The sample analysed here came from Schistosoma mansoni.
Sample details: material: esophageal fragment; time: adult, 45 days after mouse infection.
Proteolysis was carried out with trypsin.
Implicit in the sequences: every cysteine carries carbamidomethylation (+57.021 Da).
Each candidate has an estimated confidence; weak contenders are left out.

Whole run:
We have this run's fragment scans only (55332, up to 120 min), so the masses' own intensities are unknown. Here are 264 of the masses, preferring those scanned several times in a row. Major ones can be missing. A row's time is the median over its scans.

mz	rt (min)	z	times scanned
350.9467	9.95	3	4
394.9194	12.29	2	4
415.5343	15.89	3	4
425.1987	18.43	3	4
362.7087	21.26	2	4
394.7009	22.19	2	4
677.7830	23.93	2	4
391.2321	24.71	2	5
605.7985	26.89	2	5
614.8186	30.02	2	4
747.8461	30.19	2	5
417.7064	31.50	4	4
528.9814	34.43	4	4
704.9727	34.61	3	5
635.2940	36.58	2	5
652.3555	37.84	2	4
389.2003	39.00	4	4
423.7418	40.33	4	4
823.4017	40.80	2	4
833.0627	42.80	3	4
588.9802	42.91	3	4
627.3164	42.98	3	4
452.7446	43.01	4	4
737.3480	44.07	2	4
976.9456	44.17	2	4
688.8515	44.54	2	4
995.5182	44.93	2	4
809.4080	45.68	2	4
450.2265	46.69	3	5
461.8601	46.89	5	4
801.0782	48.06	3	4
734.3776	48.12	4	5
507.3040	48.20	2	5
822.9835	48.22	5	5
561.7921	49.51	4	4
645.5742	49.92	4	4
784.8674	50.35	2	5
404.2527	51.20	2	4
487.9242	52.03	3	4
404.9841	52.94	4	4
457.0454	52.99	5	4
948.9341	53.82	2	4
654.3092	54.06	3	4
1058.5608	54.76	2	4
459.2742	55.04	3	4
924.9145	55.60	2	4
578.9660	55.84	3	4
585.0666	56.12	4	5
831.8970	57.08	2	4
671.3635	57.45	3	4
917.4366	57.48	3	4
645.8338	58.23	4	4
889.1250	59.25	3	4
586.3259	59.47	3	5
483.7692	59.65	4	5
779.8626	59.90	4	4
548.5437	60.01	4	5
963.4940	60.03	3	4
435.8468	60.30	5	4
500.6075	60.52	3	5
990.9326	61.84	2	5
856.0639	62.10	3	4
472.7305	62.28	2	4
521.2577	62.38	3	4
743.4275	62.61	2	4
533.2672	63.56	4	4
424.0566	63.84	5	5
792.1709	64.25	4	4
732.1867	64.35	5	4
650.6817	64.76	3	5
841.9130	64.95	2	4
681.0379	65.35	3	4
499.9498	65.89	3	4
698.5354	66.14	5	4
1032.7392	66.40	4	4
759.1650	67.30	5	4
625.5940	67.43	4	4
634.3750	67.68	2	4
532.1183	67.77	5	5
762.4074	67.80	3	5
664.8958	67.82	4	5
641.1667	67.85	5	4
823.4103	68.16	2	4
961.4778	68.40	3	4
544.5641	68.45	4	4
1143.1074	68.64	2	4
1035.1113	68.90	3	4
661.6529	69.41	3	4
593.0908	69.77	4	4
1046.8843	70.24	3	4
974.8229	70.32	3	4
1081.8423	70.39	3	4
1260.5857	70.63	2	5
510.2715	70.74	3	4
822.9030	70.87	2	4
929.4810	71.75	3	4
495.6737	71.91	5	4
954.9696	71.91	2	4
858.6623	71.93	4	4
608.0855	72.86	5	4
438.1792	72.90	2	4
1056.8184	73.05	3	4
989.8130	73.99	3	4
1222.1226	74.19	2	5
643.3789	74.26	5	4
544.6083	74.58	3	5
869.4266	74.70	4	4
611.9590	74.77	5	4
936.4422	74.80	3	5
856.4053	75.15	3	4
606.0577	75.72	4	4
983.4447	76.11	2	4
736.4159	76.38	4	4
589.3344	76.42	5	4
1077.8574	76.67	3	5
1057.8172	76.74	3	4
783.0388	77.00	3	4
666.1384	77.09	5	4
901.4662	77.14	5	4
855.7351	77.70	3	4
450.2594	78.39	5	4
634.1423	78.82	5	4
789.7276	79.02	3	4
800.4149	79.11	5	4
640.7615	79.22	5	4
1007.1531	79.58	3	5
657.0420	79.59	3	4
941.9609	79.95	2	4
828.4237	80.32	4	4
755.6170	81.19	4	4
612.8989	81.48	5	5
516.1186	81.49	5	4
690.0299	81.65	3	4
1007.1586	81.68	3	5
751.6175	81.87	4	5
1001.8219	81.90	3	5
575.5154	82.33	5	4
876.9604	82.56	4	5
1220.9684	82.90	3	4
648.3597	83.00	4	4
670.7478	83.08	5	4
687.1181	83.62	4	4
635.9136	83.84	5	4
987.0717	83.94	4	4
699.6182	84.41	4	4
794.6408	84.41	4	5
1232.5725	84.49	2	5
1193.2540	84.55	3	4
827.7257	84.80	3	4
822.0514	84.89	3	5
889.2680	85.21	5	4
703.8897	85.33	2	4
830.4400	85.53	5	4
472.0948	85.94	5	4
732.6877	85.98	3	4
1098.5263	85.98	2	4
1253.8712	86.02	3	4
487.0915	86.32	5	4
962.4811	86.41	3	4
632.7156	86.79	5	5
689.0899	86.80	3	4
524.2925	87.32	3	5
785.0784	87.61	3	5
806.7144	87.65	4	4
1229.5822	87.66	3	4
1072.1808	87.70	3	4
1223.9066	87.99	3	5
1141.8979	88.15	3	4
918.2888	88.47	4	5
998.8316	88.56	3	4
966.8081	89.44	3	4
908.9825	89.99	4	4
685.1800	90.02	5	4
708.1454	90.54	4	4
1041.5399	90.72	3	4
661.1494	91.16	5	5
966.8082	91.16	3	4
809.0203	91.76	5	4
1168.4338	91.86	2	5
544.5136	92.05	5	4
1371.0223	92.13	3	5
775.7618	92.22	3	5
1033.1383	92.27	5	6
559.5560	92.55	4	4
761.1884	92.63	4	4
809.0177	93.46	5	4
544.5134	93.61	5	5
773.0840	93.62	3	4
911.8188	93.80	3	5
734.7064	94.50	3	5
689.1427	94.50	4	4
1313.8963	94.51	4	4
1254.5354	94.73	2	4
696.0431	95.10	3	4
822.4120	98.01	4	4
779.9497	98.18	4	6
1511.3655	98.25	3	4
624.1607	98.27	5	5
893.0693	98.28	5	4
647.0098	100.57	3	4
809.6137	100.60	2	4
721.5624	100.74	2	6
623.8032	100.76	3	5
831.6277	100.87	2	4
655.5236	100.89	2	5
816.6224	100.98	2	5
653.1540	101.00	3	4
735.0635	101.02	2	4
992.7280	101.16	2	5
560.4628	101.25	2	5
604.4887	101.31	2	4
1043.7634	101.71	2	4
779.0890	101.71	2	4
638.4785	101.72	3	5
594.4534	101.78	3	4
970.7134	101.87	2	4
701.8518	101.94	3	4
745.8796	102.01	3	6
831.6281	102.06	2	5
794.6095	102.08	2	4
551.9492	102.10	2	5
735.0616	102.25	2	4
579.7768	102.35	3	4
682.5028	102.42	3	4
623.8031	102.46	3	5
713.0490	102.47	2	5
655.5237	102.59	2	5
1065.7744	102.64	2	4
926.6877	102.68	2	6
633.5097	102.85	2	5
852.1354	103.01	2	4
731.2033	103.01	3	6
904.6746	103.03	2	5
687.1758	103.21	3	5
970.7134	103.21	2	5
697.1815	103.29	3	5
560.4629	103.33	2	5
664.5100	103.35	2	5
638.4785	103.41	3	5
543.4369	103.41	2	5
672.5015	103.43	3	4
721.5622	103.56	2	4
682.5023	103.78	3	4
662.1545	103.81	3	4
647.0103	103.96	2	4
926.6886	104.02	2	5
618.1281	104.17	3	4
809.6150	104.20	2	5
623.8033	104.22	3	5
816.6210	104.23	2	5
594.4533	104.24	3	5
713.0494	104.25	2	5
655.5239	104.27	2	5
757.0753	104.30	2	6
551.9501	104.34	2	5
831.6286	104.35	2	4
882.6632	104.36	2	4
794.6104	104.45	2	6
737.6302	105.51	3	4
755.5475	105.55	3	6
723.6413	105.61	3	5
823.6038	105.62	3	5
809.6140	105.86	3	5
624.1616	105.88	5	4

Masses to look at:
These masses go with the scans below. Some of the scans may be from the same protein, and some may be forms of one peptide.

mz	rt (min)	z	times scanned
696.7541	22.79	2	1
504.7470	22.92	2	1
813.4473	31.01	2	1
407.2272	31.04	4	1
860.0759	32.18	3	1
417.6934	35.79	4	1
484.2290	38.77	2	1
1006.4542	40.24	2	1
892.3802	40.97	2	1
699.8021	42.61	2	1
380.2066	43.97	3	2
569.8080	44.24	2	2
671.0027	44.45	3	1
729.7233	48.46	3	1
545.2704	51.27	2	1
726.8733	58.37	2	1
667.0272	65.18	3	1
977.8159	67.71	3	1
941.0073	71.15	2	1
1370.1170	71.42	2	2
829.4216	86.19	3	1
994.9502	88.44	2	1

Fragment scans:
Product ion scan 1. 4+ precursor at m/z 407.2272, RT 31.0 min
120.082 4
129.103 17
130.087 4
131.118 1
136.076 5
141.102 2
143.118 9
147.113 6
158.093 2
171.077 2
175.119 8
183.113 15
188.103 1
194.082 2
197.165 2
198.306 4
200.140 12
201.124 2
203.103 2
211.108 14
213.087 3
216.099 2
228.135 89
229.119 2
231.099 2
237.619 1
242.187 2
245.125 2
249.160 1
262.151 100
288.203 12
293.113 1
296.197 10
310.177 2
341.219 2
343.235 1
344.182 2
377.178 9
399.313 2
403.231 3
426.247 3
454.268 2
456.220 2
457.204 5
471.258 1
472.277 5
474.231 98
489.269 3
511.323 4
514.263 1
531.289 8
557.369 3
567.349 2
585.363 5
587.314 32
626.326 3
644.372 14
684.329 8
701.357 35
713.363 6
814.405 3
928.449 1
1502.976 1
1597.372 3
What each peak is: {"y(1)-H2O": 129.10, "y(1)-NH3": 130.09, "y(1)": 147.11, "b(2)": 242.19, "b(3)": 343.24, "b(4)-H2O": 454.27, "y(8)-NH3²⁺": 456.22, "y(4)-H2O": 471.26, "b(4)": 472.28, "y(4)": 489.27, "a(5)": 557.37, "b(5)-H2O": 567.35, "b(5)": 585.36, "y(5)": 626.33, "y(6)": 713.36, "y(7)": 814.41, "y(8)": 928.45}
Peptide: KLTEIINTSHENVK (90%)

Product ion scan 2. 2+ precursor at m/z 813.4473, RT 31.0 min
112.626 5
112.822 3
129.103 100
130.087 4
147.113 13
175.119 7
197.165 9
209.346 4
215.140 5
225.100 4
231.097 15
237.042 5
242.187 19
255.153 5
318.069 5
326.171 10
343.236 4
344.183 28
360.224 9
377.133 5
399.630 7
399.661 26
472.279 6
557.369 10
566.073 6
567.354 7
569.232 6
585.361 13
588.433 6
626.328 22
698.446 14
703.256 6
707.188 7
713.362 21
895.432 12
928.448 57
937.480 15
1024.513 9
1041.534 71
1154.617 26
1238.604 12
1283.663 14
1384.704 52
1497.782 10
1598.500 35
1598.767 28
Same neutral mass as scan 1, at another charge and at about the same time. The peaks in common include that scan's b(2), b(3), b(4), b(5), y(1), y(5), y(6) and y(8).
What each peak is: {"y(1)-H2O": 129.10, "y(1)-NH3": 130.09, "y(1)": 147.11, "int LT": 215.14, "int SH": 225.10, "int TE": 231.10, "b(2)": 242.19, "int LTE-H2O": 326.17, "b(3)": 343.24, "int LTE": 344.18, "y(3)": 360.22, "b(4)": 472.28, "a(5)": 557.37, "b(5)-H2O": 567.35, "b(5)": 585.36, "y(5)": 626.33, "b(6)": 698.45, "y(6)": 713.36, "y(8)": 928.45, "y(9)-NH3": 1024.51, "y(9)": 1041.53, "y(10)": 1154.62, "y(11)": 1283.66, "y(12)": 1384.70, "y(13)": 1497.78}
Peptide: KLTEIINTSHENVK (99%)

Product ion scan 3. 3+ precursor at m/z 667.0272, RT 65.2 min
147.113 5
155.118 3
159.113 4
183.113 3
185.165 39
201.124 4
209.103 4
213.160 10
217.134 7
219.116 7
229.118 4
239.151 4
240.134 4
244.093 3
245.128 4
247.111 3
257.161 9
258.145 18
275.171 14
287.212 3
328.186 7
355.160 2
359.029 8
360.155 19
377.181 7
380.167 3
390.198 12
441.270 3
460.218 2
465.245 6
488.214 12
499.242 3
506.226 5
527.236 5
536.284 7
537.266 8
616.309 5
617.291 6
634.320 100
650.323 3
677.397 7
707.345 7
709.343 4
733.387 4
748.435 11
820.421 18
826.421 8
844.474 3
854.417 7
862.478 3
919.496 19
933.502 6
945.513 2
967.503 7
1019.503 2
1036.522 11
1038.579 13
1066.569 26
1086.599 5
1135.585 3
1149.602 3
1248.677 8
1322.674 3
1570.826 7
What each peak is: {"y(1)": 147.11, "int IS-H2O": 183.11, "a(2)": 185.17, "int IS": 201.12, "int HA": 209.10, "b(2)": 213.16, "int PF-CO": 217.13, "int ID": 229.12, "int DQ": 244.09, "int PF": 245.13, "y(2)-H2O": 257.16, "y(2)-NH3": 258.15, "y(2)": 275.17, "b(3)": 328.19, "int PFD": 360.16, "int HANG": 380.17, "y(3)": 390.20, "b(4)": 441.27, "int DLVH": 465.25, "int PFDQ": 488.21, "y(4)": 537.27, "y(5)-H2O": 616.31, "y(5)-NH3": 617.29, "y(5)": 634.32, "b(6)": 677.40, "y(6)": 733.39, "b(7)": 748.44, "y(7)": 820.42, "b(8)-H2O": 844.47, "b(8)": 862.48, "b(9)": 919.50, "y(8)": 933.50, "a(10)": 1038.58, "b(10)": 1066.57, "b(12)-H2O": 1248.68, "y(12)": 1322.67}
Peptide: VIDLVHANGFISVPFDQK (99%)

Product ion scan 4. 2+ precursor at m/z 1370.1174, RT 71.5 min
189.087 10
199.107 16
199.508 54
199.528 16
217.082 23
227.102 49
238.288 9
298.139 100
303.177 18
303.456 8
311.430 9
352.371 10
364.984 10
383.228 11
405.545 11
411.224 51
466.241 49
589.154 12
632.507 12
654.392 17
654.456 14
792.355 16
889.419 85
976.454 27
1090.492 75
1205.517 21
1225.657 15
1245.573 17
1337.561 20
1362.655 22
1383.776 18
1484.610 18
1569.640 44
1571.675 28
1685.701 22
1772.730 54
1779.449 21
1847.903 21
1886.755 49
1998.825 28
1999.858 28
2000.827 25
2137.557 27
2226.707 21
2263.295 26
What each peak is: {"a(2)": 189.09, "b(2)": 217.08, "int PEA": 298.14, "y(2)": 303.18, "int IPEA": 411.22, "y(3)": 466.24, "y(6)": 889.42, "y(7)": 976.45, "y(8)": 1090.49, "y(9)": 1205.52, "y(15)": 1886.76, "y(16)": 1999.86}
Peptide: SEIPEALLDSNSFMDNSPYYYQR (90%)

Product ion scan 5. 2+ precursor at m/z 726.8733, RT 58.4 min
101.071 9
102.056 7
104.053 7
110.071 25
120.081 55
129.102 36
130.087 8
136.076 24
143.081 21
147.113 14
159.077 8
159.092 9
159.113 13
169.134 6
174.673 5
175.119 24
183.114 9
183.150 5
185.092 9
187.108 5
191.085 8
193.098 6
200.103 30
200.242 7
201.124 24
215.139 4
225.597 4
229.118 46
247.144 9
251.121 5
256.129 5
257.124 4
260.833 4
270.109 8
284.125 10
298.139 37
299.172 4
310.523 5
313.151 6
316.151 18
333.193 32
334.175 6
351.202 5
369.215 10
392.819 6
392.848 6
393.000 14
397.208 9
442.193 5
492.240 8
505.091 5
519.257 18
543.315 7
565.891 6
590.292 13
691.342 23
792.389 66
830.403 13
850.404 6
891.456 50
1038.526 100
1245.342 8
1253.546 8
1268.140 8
What each peak is: {"immonium E": 102.06, "immonium F": 120.08, "y(1)-H2O": 129.10, "y(1)-NH3": 130.09, "y(1)": 147.11, "immonium W": 159.09, "int SV-CO": 159.11, "int SV": 187.11, "a(2)": 201.12, "b(2)": 229.12, "int VF": 247.14, "b(3)-H2O": 298.14, "b(3)": 316.15, "y(2)": 333.19, "int SVF": 334.18, "b(4)-H2O": 397.21, "y(4)": 519.26, "y(5)": 590.29, "y(6)": 691.34, "y(7)": 792.39, "y(8)": 891.46, "y(9)": 1038.53}
Peptide: LDSVFVTTAGEWK (99%)

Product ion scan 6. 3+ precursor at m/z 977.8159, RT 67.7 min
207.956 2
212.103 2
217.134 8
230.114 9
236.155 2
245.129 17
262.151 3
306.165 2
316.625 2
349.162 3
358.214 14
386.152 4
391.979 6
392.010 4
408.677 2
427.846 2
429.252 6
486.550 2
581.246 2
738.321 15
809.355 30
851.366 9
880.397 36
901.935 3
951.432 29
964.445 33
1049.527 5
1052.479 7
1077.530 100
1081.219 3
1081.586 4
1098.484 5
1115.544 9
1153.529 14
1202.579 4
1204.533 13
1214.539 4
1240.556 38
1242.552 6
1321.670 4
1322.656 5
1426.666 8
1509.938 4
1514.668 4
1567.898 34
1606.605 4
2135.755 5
What each peak is: {"y(2)-NH3": 245.13, "y(2)": 262.15, "int IPF": 358.21, "int PFLA": 429.25, "y(7)": 738.32, "y(8)": 809.36, "b(7)": 851.37, "y(9)": 880.40, "y(10)": 951.43, "b(8)": 964.45, "y(11)": 1052.48, "b(9)": 1077.53, "y(12)": 1153.53, "y(13)": 1240.56, "b(11)": 1321.67, "y(15)": 1426.67}
Peptide: IHNEDNQLIPFLASVSTTAAATCAGSSR (90%)

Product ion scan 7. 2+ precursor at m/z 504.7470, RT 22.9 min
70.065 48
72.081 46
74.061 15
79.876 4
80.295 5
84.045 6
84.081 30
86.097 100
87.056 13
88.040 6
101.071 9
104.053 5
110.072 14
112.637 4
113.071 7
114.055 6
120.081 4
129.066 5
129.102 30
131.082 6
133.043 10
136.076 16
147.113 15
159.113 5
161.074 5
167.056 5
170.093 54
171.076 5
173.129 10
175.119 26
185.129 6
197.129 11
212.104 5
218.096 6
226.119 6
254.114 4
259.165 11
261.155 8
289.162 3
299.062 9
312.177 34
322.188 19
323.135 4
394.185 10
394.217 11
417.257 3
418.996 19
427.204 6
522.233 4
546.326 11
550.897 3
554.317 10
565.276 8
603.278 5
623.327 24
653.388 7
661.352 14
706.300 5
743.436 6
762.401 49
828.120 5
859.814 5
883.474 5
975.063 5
What each peak is: {"immonium P": 70.07, "immonium V": 72.08, "immonium T": 74.06, "immonium N": 87.06, "immonium D": 88.04, "immonium H": 110.07, "b(1)": 114.06, "b(2)": 171.08, "y(1)": 175.12, "b(3)-H2O": 254.11, "y(2)": 312.18, "y(3)": 427.20, "y(5)": 623.33}
Peptide: [Acetyl]-AGTNPVDHR (99%)

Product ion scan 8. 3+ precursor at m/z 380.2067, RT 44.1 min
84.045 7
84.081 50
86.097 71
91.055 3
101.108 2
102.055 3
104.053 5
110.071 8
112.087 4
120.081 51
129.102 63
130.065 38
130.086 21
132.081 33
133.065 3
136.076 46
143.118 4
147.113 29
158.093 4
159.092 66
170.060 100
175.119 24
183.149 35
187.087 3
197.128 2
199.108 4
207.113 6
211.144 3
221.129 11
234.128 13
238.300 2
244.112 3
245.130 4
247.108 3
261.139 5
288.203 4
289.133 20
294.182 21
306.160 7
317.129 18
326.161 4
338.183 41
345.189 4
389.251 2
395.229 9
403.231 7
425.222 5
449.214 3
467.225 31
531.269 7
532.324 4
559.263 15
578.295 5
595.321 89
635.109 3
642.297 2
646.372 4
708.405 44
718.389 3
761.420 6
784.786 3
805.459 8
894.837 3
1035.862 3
What each peak is: {"immonium E-H2O": 84.05, "immonium K-NH3": 84.08, "immonium L/I": 86.10, "immonium K": 101.11, "immonium E": 102.06, "immonium R-NH3": 112.09, "immonium F": 120.08, "immonium Y": 136.08, "y(1)-NH3": 158.09, "immonium W": 159.09, "y(1)": 175.12, "int PI-CO": 183.15, "int PI": 211.14, "int FP": 245.13, "a(2)": 306.16, "y(2)": 338.18, "y(6)²⁺": 403.23, "y(3)-H2O": 449.21, "y(3)": 467.23, "y(4)-NH3": 578.30, "y(4)": 595.32, "y(5)": 708.41, "y(6)": 805.46}
Peptide: WFPIKEYR (99%)

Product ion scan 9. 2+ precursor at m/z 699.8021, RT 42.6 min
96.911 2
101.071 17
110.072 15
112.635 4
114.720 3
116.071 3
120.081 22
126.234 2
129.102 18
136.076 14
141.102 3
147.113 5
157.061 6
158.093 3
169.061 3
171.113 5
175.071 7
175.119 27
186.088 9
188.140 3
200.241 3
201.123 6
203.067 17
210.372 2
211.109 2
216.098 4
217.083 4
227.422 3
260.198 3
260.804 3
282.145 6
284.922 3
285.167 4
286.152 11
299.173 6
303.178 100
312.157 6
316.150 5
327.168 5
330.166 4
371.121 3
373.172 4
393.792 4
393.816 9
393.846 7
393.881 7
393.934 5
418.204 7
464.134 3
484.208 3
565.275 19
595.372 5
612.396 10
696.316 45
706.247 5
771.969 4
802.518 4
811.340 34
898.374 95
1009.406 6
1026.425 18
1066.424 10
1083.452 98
What each peak is: {"immonium Q": 101.07, "immonium F": 120.08, "y(1)-NH3": 158.09, "int LG": 171.11, "a(2)": 175.07, "y(1)": 175.12, "int GQ": 186.09, "b(2)": 203.07, "int QS": 216.10, "y(2)-H2O": 285.17, "y(2)-NH3": 286.15, "int LGQ": 299.17, "y(2)": 303.18, "b(3)": 316.15, "b(4)": 373.17, "y(3)": 418.20, "b(5)-NH3": 484.21, "y(4)": 565.28, "y(5)": 696.32, "y(6)": 811.34, "y(7)": 898.37, "y(8)-NH3": 1009.41, "y(8)": 1026.43, "y(9)-NH3": 1066.42, "y(9)": 1083.45}
Peptide: SDLGQSDMFDQR (99%)

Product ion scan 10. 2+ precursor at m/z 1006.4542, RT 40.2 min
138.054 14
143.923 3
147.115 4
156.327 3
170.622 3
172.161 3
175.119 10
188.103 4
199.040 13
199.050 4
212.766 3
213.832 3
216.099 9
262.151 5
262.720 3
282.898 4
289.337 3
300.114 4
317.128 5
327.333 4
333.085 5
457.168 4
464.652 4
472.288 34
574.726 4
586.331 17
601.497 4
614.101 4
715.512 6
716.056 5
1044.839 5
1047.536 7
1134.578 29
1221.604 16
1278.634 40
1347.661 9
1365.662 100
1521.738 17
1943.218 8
What each peak is: {"y(1)": 175.12, "a(2)": 188.10, "b(2)": 216.10, "y(2)": 262.15, "int CGV": 317.13, "int DCG": 333.09, "y(4)": 472.29, "y(5)": 586.33, "y(10)": 1047.54, "y(11)": 1134.58, "y(12)": 1221.60, "y(13)": 1278.63, "y(14)-H2O": 1347.66, "y(14)": 1365.66, "y(16)": 1521.74}
Peptide: NTDCGVSGSSSSSSLNPLSR (99%)

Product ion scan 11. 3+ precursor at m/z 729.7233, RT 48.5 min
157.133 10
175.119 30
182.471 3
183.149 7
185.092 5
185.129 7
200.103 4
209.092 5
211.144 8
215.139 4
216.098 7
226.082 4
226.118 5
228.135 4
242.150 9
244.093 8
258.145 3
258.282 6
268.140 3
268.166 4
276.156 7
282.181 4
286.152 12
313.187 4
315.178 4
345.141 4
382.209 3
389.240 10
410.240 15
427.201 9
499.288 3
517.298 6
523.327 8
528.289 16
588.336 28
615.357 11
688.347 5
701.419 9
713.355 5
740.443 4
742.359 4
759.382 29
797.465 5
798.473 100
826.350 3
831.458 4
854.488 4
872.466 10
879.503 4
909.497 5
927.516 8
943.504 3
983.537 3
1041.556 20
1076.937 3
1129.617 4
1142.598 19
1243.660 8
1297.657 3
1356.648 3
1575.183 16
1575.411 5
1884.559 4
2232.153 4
What each peak is: {"int IA-CO": 157.13, "int PL-CO": 183.15, "int IA": 185.13, "int AQ": 200.10, "int PL": 211.14, "int TN": 216.10, "int NE-H2O": 226.08, "b(2)-NH3": 226.12, "int QL": 242.15, "int NE": 244.09, "y(2)-H2O": 258.15, "y(2)": 276.16, "int PLA": 282.18, "int LAQ": 313.19, "int TNE": 345.14, "y(3)": 389.24, "int PLAQ": 410.24, "y(4)-H2O": 499.29, "y(4)": 517.30, "int PLAQL": 523.33, "y(5)": 588.34, "b(6)": 688.35, "y(6)": 701.42, "b(7)-NH3": 742.36, "b(7)": 759.38, "y(7)": 798.47, "b(8)": 872.47, "b(9)-CH4SO": 879.50, "y(8)-H2O": 909.50, "y(8)": 927.52, "b(9)": 943.50, "y(9)": 1041.56, "y(10)": 1142.60, "y(11)": 1243.66, "y(12)-NH3": 1297.66}
Peptide: NKQM[Oxidation]GIALATTNEPLAQLEK with an M+1 precursor (99%)

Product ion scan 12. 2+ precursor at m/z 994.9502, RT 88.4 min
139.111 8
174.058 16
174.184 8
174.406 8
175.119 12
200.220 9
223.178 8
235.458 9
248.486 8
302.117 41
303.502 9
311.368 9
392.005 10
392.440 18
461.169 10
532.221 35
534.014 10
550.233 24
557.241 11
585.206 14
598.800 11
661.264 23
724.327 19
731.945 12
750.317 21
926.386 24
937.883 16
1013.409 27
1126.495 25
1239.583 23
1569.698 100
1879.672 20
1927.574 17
What each peak is: {"b(1)": 174.06, "y(1)": 175.12, "b(2)": 302.12, "b(4)-H2O": 532.22, "b(4)": 550.23, "b(5)-H2O": 661.26, "y(6)": 724.33, "b(6)": 750.32, "y(8)": 926.39, "y(9)": 1013.41, "y(10)": 1126.50, "y(11)": 1239.58}
Peptide: [Acetyl]-MQFTEALLSSDDASFER (99%)

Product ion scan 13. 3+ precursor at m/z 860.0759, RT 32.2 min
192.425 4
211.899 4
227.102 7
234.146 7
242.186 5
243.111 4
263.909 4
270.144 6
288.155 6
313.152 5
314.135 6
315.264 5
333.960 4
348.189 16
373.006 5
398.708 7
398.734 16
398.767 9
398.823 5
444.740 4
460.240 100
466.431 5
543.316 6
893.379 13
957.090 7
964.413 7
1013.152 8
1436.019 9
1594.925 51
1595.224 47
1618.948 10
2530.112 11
What each peak is: {"b(2)": 242.19, "y(3)": 348.19, "y(8)": 893.38, "y(9)": 964.41}
Peptide: IKPLTTVNSSDESNQADNNAMSNK (60%)

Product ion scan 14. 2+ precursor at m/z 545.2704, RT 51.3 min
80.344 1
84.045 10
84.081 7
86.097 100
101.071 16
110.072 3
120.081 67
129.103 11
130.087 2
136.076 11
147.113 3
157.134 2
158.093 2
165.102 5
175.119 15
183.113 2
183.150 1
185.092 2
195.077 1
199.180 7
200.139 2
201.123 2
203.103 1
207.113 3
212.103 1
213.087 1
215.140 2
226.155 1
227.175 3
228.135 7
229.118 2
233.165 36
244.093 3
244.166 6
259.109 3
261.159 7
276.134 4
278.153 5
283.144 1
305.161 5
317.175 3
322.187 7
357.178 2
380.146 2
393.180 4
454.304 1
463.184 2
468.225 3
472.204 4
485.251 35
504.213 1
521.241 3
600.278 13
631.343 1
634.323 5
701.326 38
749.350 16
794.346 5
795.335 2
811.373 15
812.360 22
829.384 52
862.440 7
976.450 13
What each peak is: {"immonium Q-NH3": 84.05, "immonium L/I": 86.10, "immonium Q": 101.07, "immonium F": 120.08, "immonium Y": 136.08, "y(1)-NH3": 158.09, "y(1)": 175.12, "a(2)": 233.17, "b(2)": 261.16, "int FQ": 276.13, "y(2)-NH3": 305.16, "y(2)": 322.19, "int TDY": 380.15, "y(3)-NH3": 468.23, "y(3)": 485.25, "y(4)": 600.28, "y(5)": 701.33, "y(6)-H2O": 811.37, "y(6)-NH3": 812.36, "y(6)": 829.38, "y(7)": 976.45}
Peptide: LFQTDYFR (99%)

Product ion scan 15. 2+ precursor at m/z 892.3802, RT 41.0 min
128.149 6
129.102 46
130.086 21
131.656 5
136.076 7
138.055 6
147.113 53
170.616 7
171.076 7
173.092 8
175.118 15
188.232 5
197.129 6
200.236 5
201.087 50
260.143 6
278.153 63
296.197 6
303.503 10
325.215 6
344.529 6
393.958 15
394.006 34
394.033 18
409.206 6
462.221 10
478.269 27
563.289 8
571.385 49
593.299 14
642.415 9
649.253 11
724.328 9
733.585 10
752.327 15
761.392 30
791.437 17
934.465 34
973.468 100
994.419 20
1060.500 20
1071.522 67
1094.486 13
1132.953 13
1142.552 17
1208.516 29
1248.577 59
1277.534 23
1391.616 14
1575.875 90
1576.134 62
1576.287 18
What each peak is: no ion series assigned
Peptide: not identified

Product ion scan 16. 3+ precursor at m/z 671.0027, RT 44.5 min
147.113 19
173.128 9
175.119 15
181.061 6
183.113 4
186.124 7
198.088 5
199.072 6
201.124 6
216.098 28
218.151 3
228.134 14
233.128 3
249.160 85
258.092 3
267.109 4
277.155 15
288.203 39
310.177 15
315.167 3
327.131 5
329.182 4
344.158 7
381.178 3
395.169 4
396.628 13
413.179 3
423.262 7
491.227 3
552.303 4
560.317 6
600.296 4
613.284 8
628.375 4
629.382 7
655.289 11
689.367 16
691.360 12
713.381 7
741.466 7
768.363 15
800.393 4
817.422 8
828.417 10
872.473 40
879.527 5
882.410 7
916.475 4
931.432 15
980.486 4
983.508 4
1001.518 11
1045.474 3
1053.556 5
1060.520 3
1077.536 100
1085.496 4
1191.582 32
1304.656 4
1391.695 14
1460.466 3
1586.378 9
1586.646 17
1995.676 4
What each peak is: {"y(1)": 147.11, "int LS-CO": 173.13, "int LS-H2O": 183.11, "int SQ-H2O": 198.09, "int LS": 201.12, "int SQ": 216.10, "int LN": 228.13, "a(2)": 249.16, "int HE": 267.11, "b(2)": 277.16, "y(2)": 310.18, "int SLN": 315.17, "int LSQ": 329.18, "int SQQ": 344.16, "int QHE": 395.17, "y(3)": 423.26, "y(4)": 552.30, "int PYQHE": 655.29, "y(5)": 689.37, "int PYQHEL": 768.36, "y(6)-NH3": 800.39, "y(6)": 817.42, "y(7)": 980.49, "y(8)-NH3": 1060.52, "y(8)": 1077.54, "y(9)": 1191.58, "y(10)": 1304.66, "y(11)": 1391.70}
Peptide: YLSQQSLNPYQHELYK (99%)

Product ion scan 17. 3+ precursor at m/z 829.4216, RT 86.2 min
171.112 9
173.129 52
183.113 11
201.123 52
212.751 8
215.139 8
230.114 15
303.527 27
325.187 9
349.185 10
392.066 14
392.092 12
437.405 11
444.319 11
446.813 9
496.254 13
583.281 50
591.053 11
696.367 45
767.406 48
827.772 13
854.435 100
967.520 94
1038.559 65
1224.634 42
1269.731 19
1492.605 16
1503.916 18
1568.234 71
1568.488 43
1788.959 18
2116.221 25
What each peak is: {"a(2)": 173.13, "b(2)-H2O": 183.11, "b(2)": 201.12, "int LT": 215.14, "int TQ": 230.11, "y(3)": 349.19, "y(4)": 496.25, "y(5)": 583.28, "y(6)": 696.37, "y(7)": 767.41, "y(8)": 854.44, "y(9)": 967.52, "y(10)": 1038.56, "y(11)": 1224.63}
Peptide: TVTSGASSASALTQWALSALSFSSR (90%)

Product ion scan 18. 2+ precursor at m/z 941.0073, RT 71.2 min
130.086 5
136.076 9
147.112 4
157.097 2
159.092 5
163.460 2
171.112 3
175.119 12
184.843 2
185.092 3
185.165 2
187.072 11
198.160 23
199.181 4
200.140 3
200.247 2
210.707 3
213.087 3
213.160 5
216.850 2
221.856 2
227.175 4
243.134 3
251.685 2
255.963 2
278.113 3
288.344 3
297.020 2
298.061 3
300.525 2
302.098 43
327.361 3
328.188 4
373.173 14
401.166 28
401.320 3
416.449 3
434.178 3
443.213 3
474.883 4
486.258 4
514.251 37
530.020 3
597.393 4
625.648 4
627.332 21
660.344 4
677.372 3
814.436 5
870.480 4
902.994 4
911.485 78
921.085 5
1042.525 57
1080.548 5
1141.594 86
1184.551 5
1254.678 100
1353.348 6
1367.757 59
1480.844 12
What each peak is: {"y(1)": 175.12, "int VL-CO": 185.17, "b(2)": 187.07, "int LI-CO": 199.18, "int VL": 213.16, "int LI": 227.18, "b(3)": 302.10, "int DVL": 328.19, "a(4)": 373.17, "b(4)": 401.17, "a(5)": 486.26, "b(5)": 514.25, "b(6)": 627.33, "y(5)-NH3": 660.34, "y(5)": 677.37, "y(6)": 814.44, "y(7)": 911.49, "y(8)": 1042.53, "y(9)": 1141.59, "y(10)": 1254.68, "y(11)": 1367.76, "y(12)": 1480.84}
Peptide: DADVLIIVMPHQFLNR (99%)

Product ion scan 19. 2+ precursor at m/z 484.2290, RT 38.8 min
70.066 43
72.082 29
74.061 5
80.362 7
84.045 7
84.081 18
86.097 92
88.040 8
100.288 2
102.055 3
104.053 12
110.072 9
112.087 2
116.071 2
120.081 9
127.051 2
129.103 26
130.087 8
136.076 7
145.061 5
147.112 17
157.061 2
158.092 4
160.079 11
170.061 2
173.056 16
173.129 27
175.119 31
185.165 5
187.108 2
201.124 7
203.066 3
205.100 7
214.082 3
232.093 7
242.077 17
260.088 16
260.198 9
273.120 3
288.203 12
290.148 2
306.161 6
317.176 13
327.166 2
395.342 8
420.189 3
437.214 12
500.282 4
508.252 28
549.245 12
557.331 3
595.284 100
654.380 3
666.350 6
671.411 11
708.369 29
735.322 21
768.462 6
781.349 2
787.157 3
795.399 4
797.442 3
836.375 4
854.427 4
What each peak is: {"immonium L/I": 86.10, "a(1)": 88.04, "immonium R-NH3": 112.09, "immonium F": 120.08, "a(2)": 145.06, "y(1)-NH3": 158.09, "b(2)": 173.06, "int SL-CO": 173.13, "y(1)": 175.12, "int SL": 201.12, "a(3)": 232.09, "b(3)-H2O": 242.08, "b(3)": 260.09, "y(2)-NH3": 273.12, "y(2)": 290.15, "y(3)-NH3": 420.19, "y(3)": 437.21, "y(4)": 508.25, "y(5)": 595.28, "y(6)": 708.37, "y(7)": 795.40}
Peptide: DGSLSAFDR (99%)

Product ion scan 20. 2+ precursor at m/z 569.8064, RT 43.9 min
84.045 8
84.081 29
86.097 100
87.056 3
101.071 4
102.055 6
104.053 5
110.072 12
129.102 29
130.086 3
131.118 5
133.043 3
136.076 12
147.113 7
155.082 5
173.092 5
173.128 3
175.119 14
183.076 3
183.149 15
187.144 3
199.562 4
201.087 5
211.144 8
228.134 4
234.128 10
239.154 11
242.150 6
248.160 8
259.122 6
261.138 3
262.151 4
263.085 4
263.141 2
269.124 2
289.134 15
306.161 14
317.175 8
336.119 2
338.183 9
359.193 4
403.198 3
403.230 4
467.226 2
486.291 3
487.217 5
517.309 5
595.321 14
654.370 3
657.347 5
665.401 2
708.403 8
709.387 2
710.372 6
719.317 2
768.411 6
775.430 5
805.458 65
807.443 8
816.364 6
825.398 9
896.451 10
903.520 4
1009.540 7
Same neutral mass as scan 8, in a different charge state and at about the same time. The peaks in common include scan 8's y(1), y(2), y(3), y(4), y(5), y(6) and y(6)²⁺.
What each peak is: {"immonium E-H2O": 84.05, "immonium K-NH3": 84.08, "immonium L/I": 86.10, "immonium E": 102.06, "immonium Y": 136.08, "y(1)": 175.12, "int PI-CO": 183.15, "int PI": 211.14, "a(2)": 306.16, "y(2)": 338.18, "y(6)²⁺": 403.23, "y(3)": 467.23, "y(4)": 595.32, "y(5)": 708.40, "y(6)": 805.46}
Peptide: WFPIKEYR (99%)

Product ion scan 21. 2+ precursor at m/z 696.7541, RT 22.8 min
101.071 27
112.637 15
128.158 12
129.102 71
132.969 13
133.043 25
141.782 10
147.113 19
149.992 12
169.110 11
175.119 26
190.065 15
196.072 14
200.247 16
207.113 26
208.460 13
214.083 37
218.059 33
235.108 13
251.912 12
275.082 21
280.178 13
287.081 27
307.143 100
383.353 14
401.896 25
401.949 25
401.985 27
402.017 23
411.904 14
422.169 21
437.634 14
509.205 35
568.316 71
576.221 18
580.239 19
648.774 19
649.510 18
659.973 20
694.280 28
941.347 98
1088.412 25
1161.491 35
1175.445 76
What each peak is: {"y(1)-H2O": 129.10, "immonium C(cam)": 133.04, "y(1)": 147.11, "a(2)": 190.07, "int SF-CO": 207.11, "b(2)": 218.06, "int SF": 235.11, "int CN": 275.08, "b(3)-H2O": 287.08, "y(2)": 307.14, "y(3)": 422.17, "y(4)": 509.21, "y(5)": 580.24, "y(6)": 694.28, "y(8)": 941.35, "y(9)": 1088.41, "y(10)": 1175.45}
Peptide: GCSFSCNASDCK (99%)

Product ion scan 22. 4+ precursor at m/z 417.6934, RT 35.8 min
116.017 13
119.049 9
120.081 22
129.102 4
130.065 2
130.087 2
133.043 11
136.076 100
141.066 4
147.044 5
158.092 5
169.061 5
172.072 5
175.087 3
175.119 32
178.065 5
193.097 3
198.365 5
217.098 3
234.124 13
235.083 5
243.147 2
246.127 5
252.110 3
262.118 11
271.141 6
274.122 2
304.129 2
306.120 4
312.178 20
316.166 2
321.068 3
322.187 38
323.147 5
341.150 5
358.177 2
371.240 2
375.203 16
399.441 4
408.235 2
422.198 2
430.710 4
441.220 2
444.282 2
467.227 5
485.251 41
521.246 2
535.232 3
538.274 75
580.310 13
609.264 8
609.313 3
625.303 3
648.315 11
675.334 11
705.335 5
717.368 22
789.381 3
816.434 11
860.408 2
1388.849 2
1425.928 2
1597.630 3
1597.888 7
What each peak is: {"immonium F": 120.08, "immonium C(cam)": 133.04, "y(1)-NH3": 158.09, "y(1)": 175.12, "a(2)": 234.12, "b(2)": 262.12, "y(2)": 312.18, "int ANH": 323.15, "b(3)-NH3": 358.18, "b(3)": 375.20, "y(7)-NH3²⁺": 422.20, "y(7)²⁺": 430.71, "y(3)": 441.22, "y(4)-NH3": 521.25, "b(4)": 535.23, "y(4)": 538.27, "y(5)": 675.33, "y(6)": 789.38, "y(7)": 860.41}
Peptide: NFICCLANHPEHR (99%)

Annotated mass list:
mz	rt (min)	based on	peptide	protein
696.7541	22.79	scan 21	GCSFSCNASDCK	E3 ubiquitin-protein ligase (A0A5K4FDD6)
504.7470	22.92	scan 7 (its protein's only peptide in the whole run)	[Acetyl]-AGTNPVDHR	Zinc finger protein, putative (G4M0Z5) (rests on one peptide)
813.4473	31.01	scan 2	KLTEIINTSHENVK	Glycerol-3-phosphate dehydrogenase [NAD(+)] (C4Q5J8)
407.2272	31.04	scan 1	KLTEIINTSHENVK	Glycerol-3-phosphate dehydrogenase [NAD(+)] (C4Q5J8)
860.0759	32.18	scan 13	IKPLTTVNSSDESNQADNNAMSNK (uncertain)	E3 ubiquitin-protein ligase (A0A5K4FDD6), if the peptide is right
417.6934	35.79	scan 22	NFICCLANHPEHR	Glycerol-3-phosphate dehydrogenase [NAD(+)] (C4Q5J8)
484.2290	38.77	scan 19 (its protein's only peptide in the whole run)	DGSLSAFDR	Putative growth hormone inducible transmembrane protein (G4VKQ6) (rests on one peptide)
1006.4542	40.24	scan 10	NTDCGVSGSSSSSSLNPLSR	E3 ubiquitin-protein ligase (A0A5K4FDD6)
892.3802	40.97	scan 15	unlabelled	-
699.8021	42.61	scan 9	SDLGQSDMFDQR	Eukaryotic peptide chain release factor subunit 1 (G4LVG1)
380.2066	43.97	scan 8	WFPIKEYR	Glycosyl transferase (C4Q4G9)
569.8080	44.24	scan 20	WFPIKEYR	Glycosyl transferase (C4Q4G9)
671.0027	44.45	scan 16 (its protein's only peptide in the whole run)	YLSQQSLNPYQHELYK	Ovule protein (A0A3Q0KM80) (rests on one peptide)
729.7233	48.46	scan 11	NKQM[Oxidation]GIALATTNEPLAQLEK with an M+1 precursor	Glycerol-3-phosphate dehydrogenase [NAD(+)] (C4Q5J8)
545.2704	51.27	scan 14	LFQTDYFR	Glycerol-3-phosphate dehydrogenase [NAD(+)] (C4Q5J8)
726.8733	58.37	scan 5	LDSVFVTTAGEWK	N-terminal kinase-like protein (A0A3Q0KU05)
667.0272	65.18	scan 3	VIDLVHANGFISVPFDQK	TCTP
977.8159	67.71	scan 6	IHNEDNQLIPFLASVSTTAAATCAGSSR	E3 ubiquitin-protein ligase (A0A5K4FDD6)
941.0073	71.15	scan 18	DADVLIIVMPHQFLNR	Glycerol-3-phosphate dehydrogenase [NAD(+)] (C4Q5J8)
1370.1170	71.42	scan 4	SEIPEALLDSNSFMDNSPYYYQR	Glycosyl transferase (C4Q4G9)
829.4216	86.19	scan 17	TVTSGASSASALTQWALSALSFSSR	N-terminal kinase-like protein (A0A3Q0KU05)
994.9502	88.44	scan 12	[Acetyl]-MQFTEALLSSDDASFER	E3 ubiquitin-protein ligase (A0A5K4FDD6)

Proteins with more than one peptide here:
- Scans 1, 2, 11, 14, 18 and 22: 5 peptides of Glycerol-3-phosphate dehydrogenase [NAD(+)] (C4Q5J8). These scans cover residues 49-62, 85-100, 181-188, 272-291 and 339-351 of its 351 residues.
- Scans 4, 8 and 20: 2 peptides of Glycosyl transferase (C4Q4G9). These scans cover residues 26-48 and 63-70 of its 76 residues.
- Scans 5 and 17: 2 peptides of N-terminal kinase-like protein (A0A3Q0KU05). These scans cover residues 176-188 and 600-624 of its 888 residues.
- Scans 6, 10, 12 and 21: 4 peptides of E3 ubiquitin-protein ligase (A0A5K4FDD6). These scans cover residues 1-17, 1632-1659, 2006-2025 and 2372-2383 of its 2978 residues. Scan 13 may belong here too.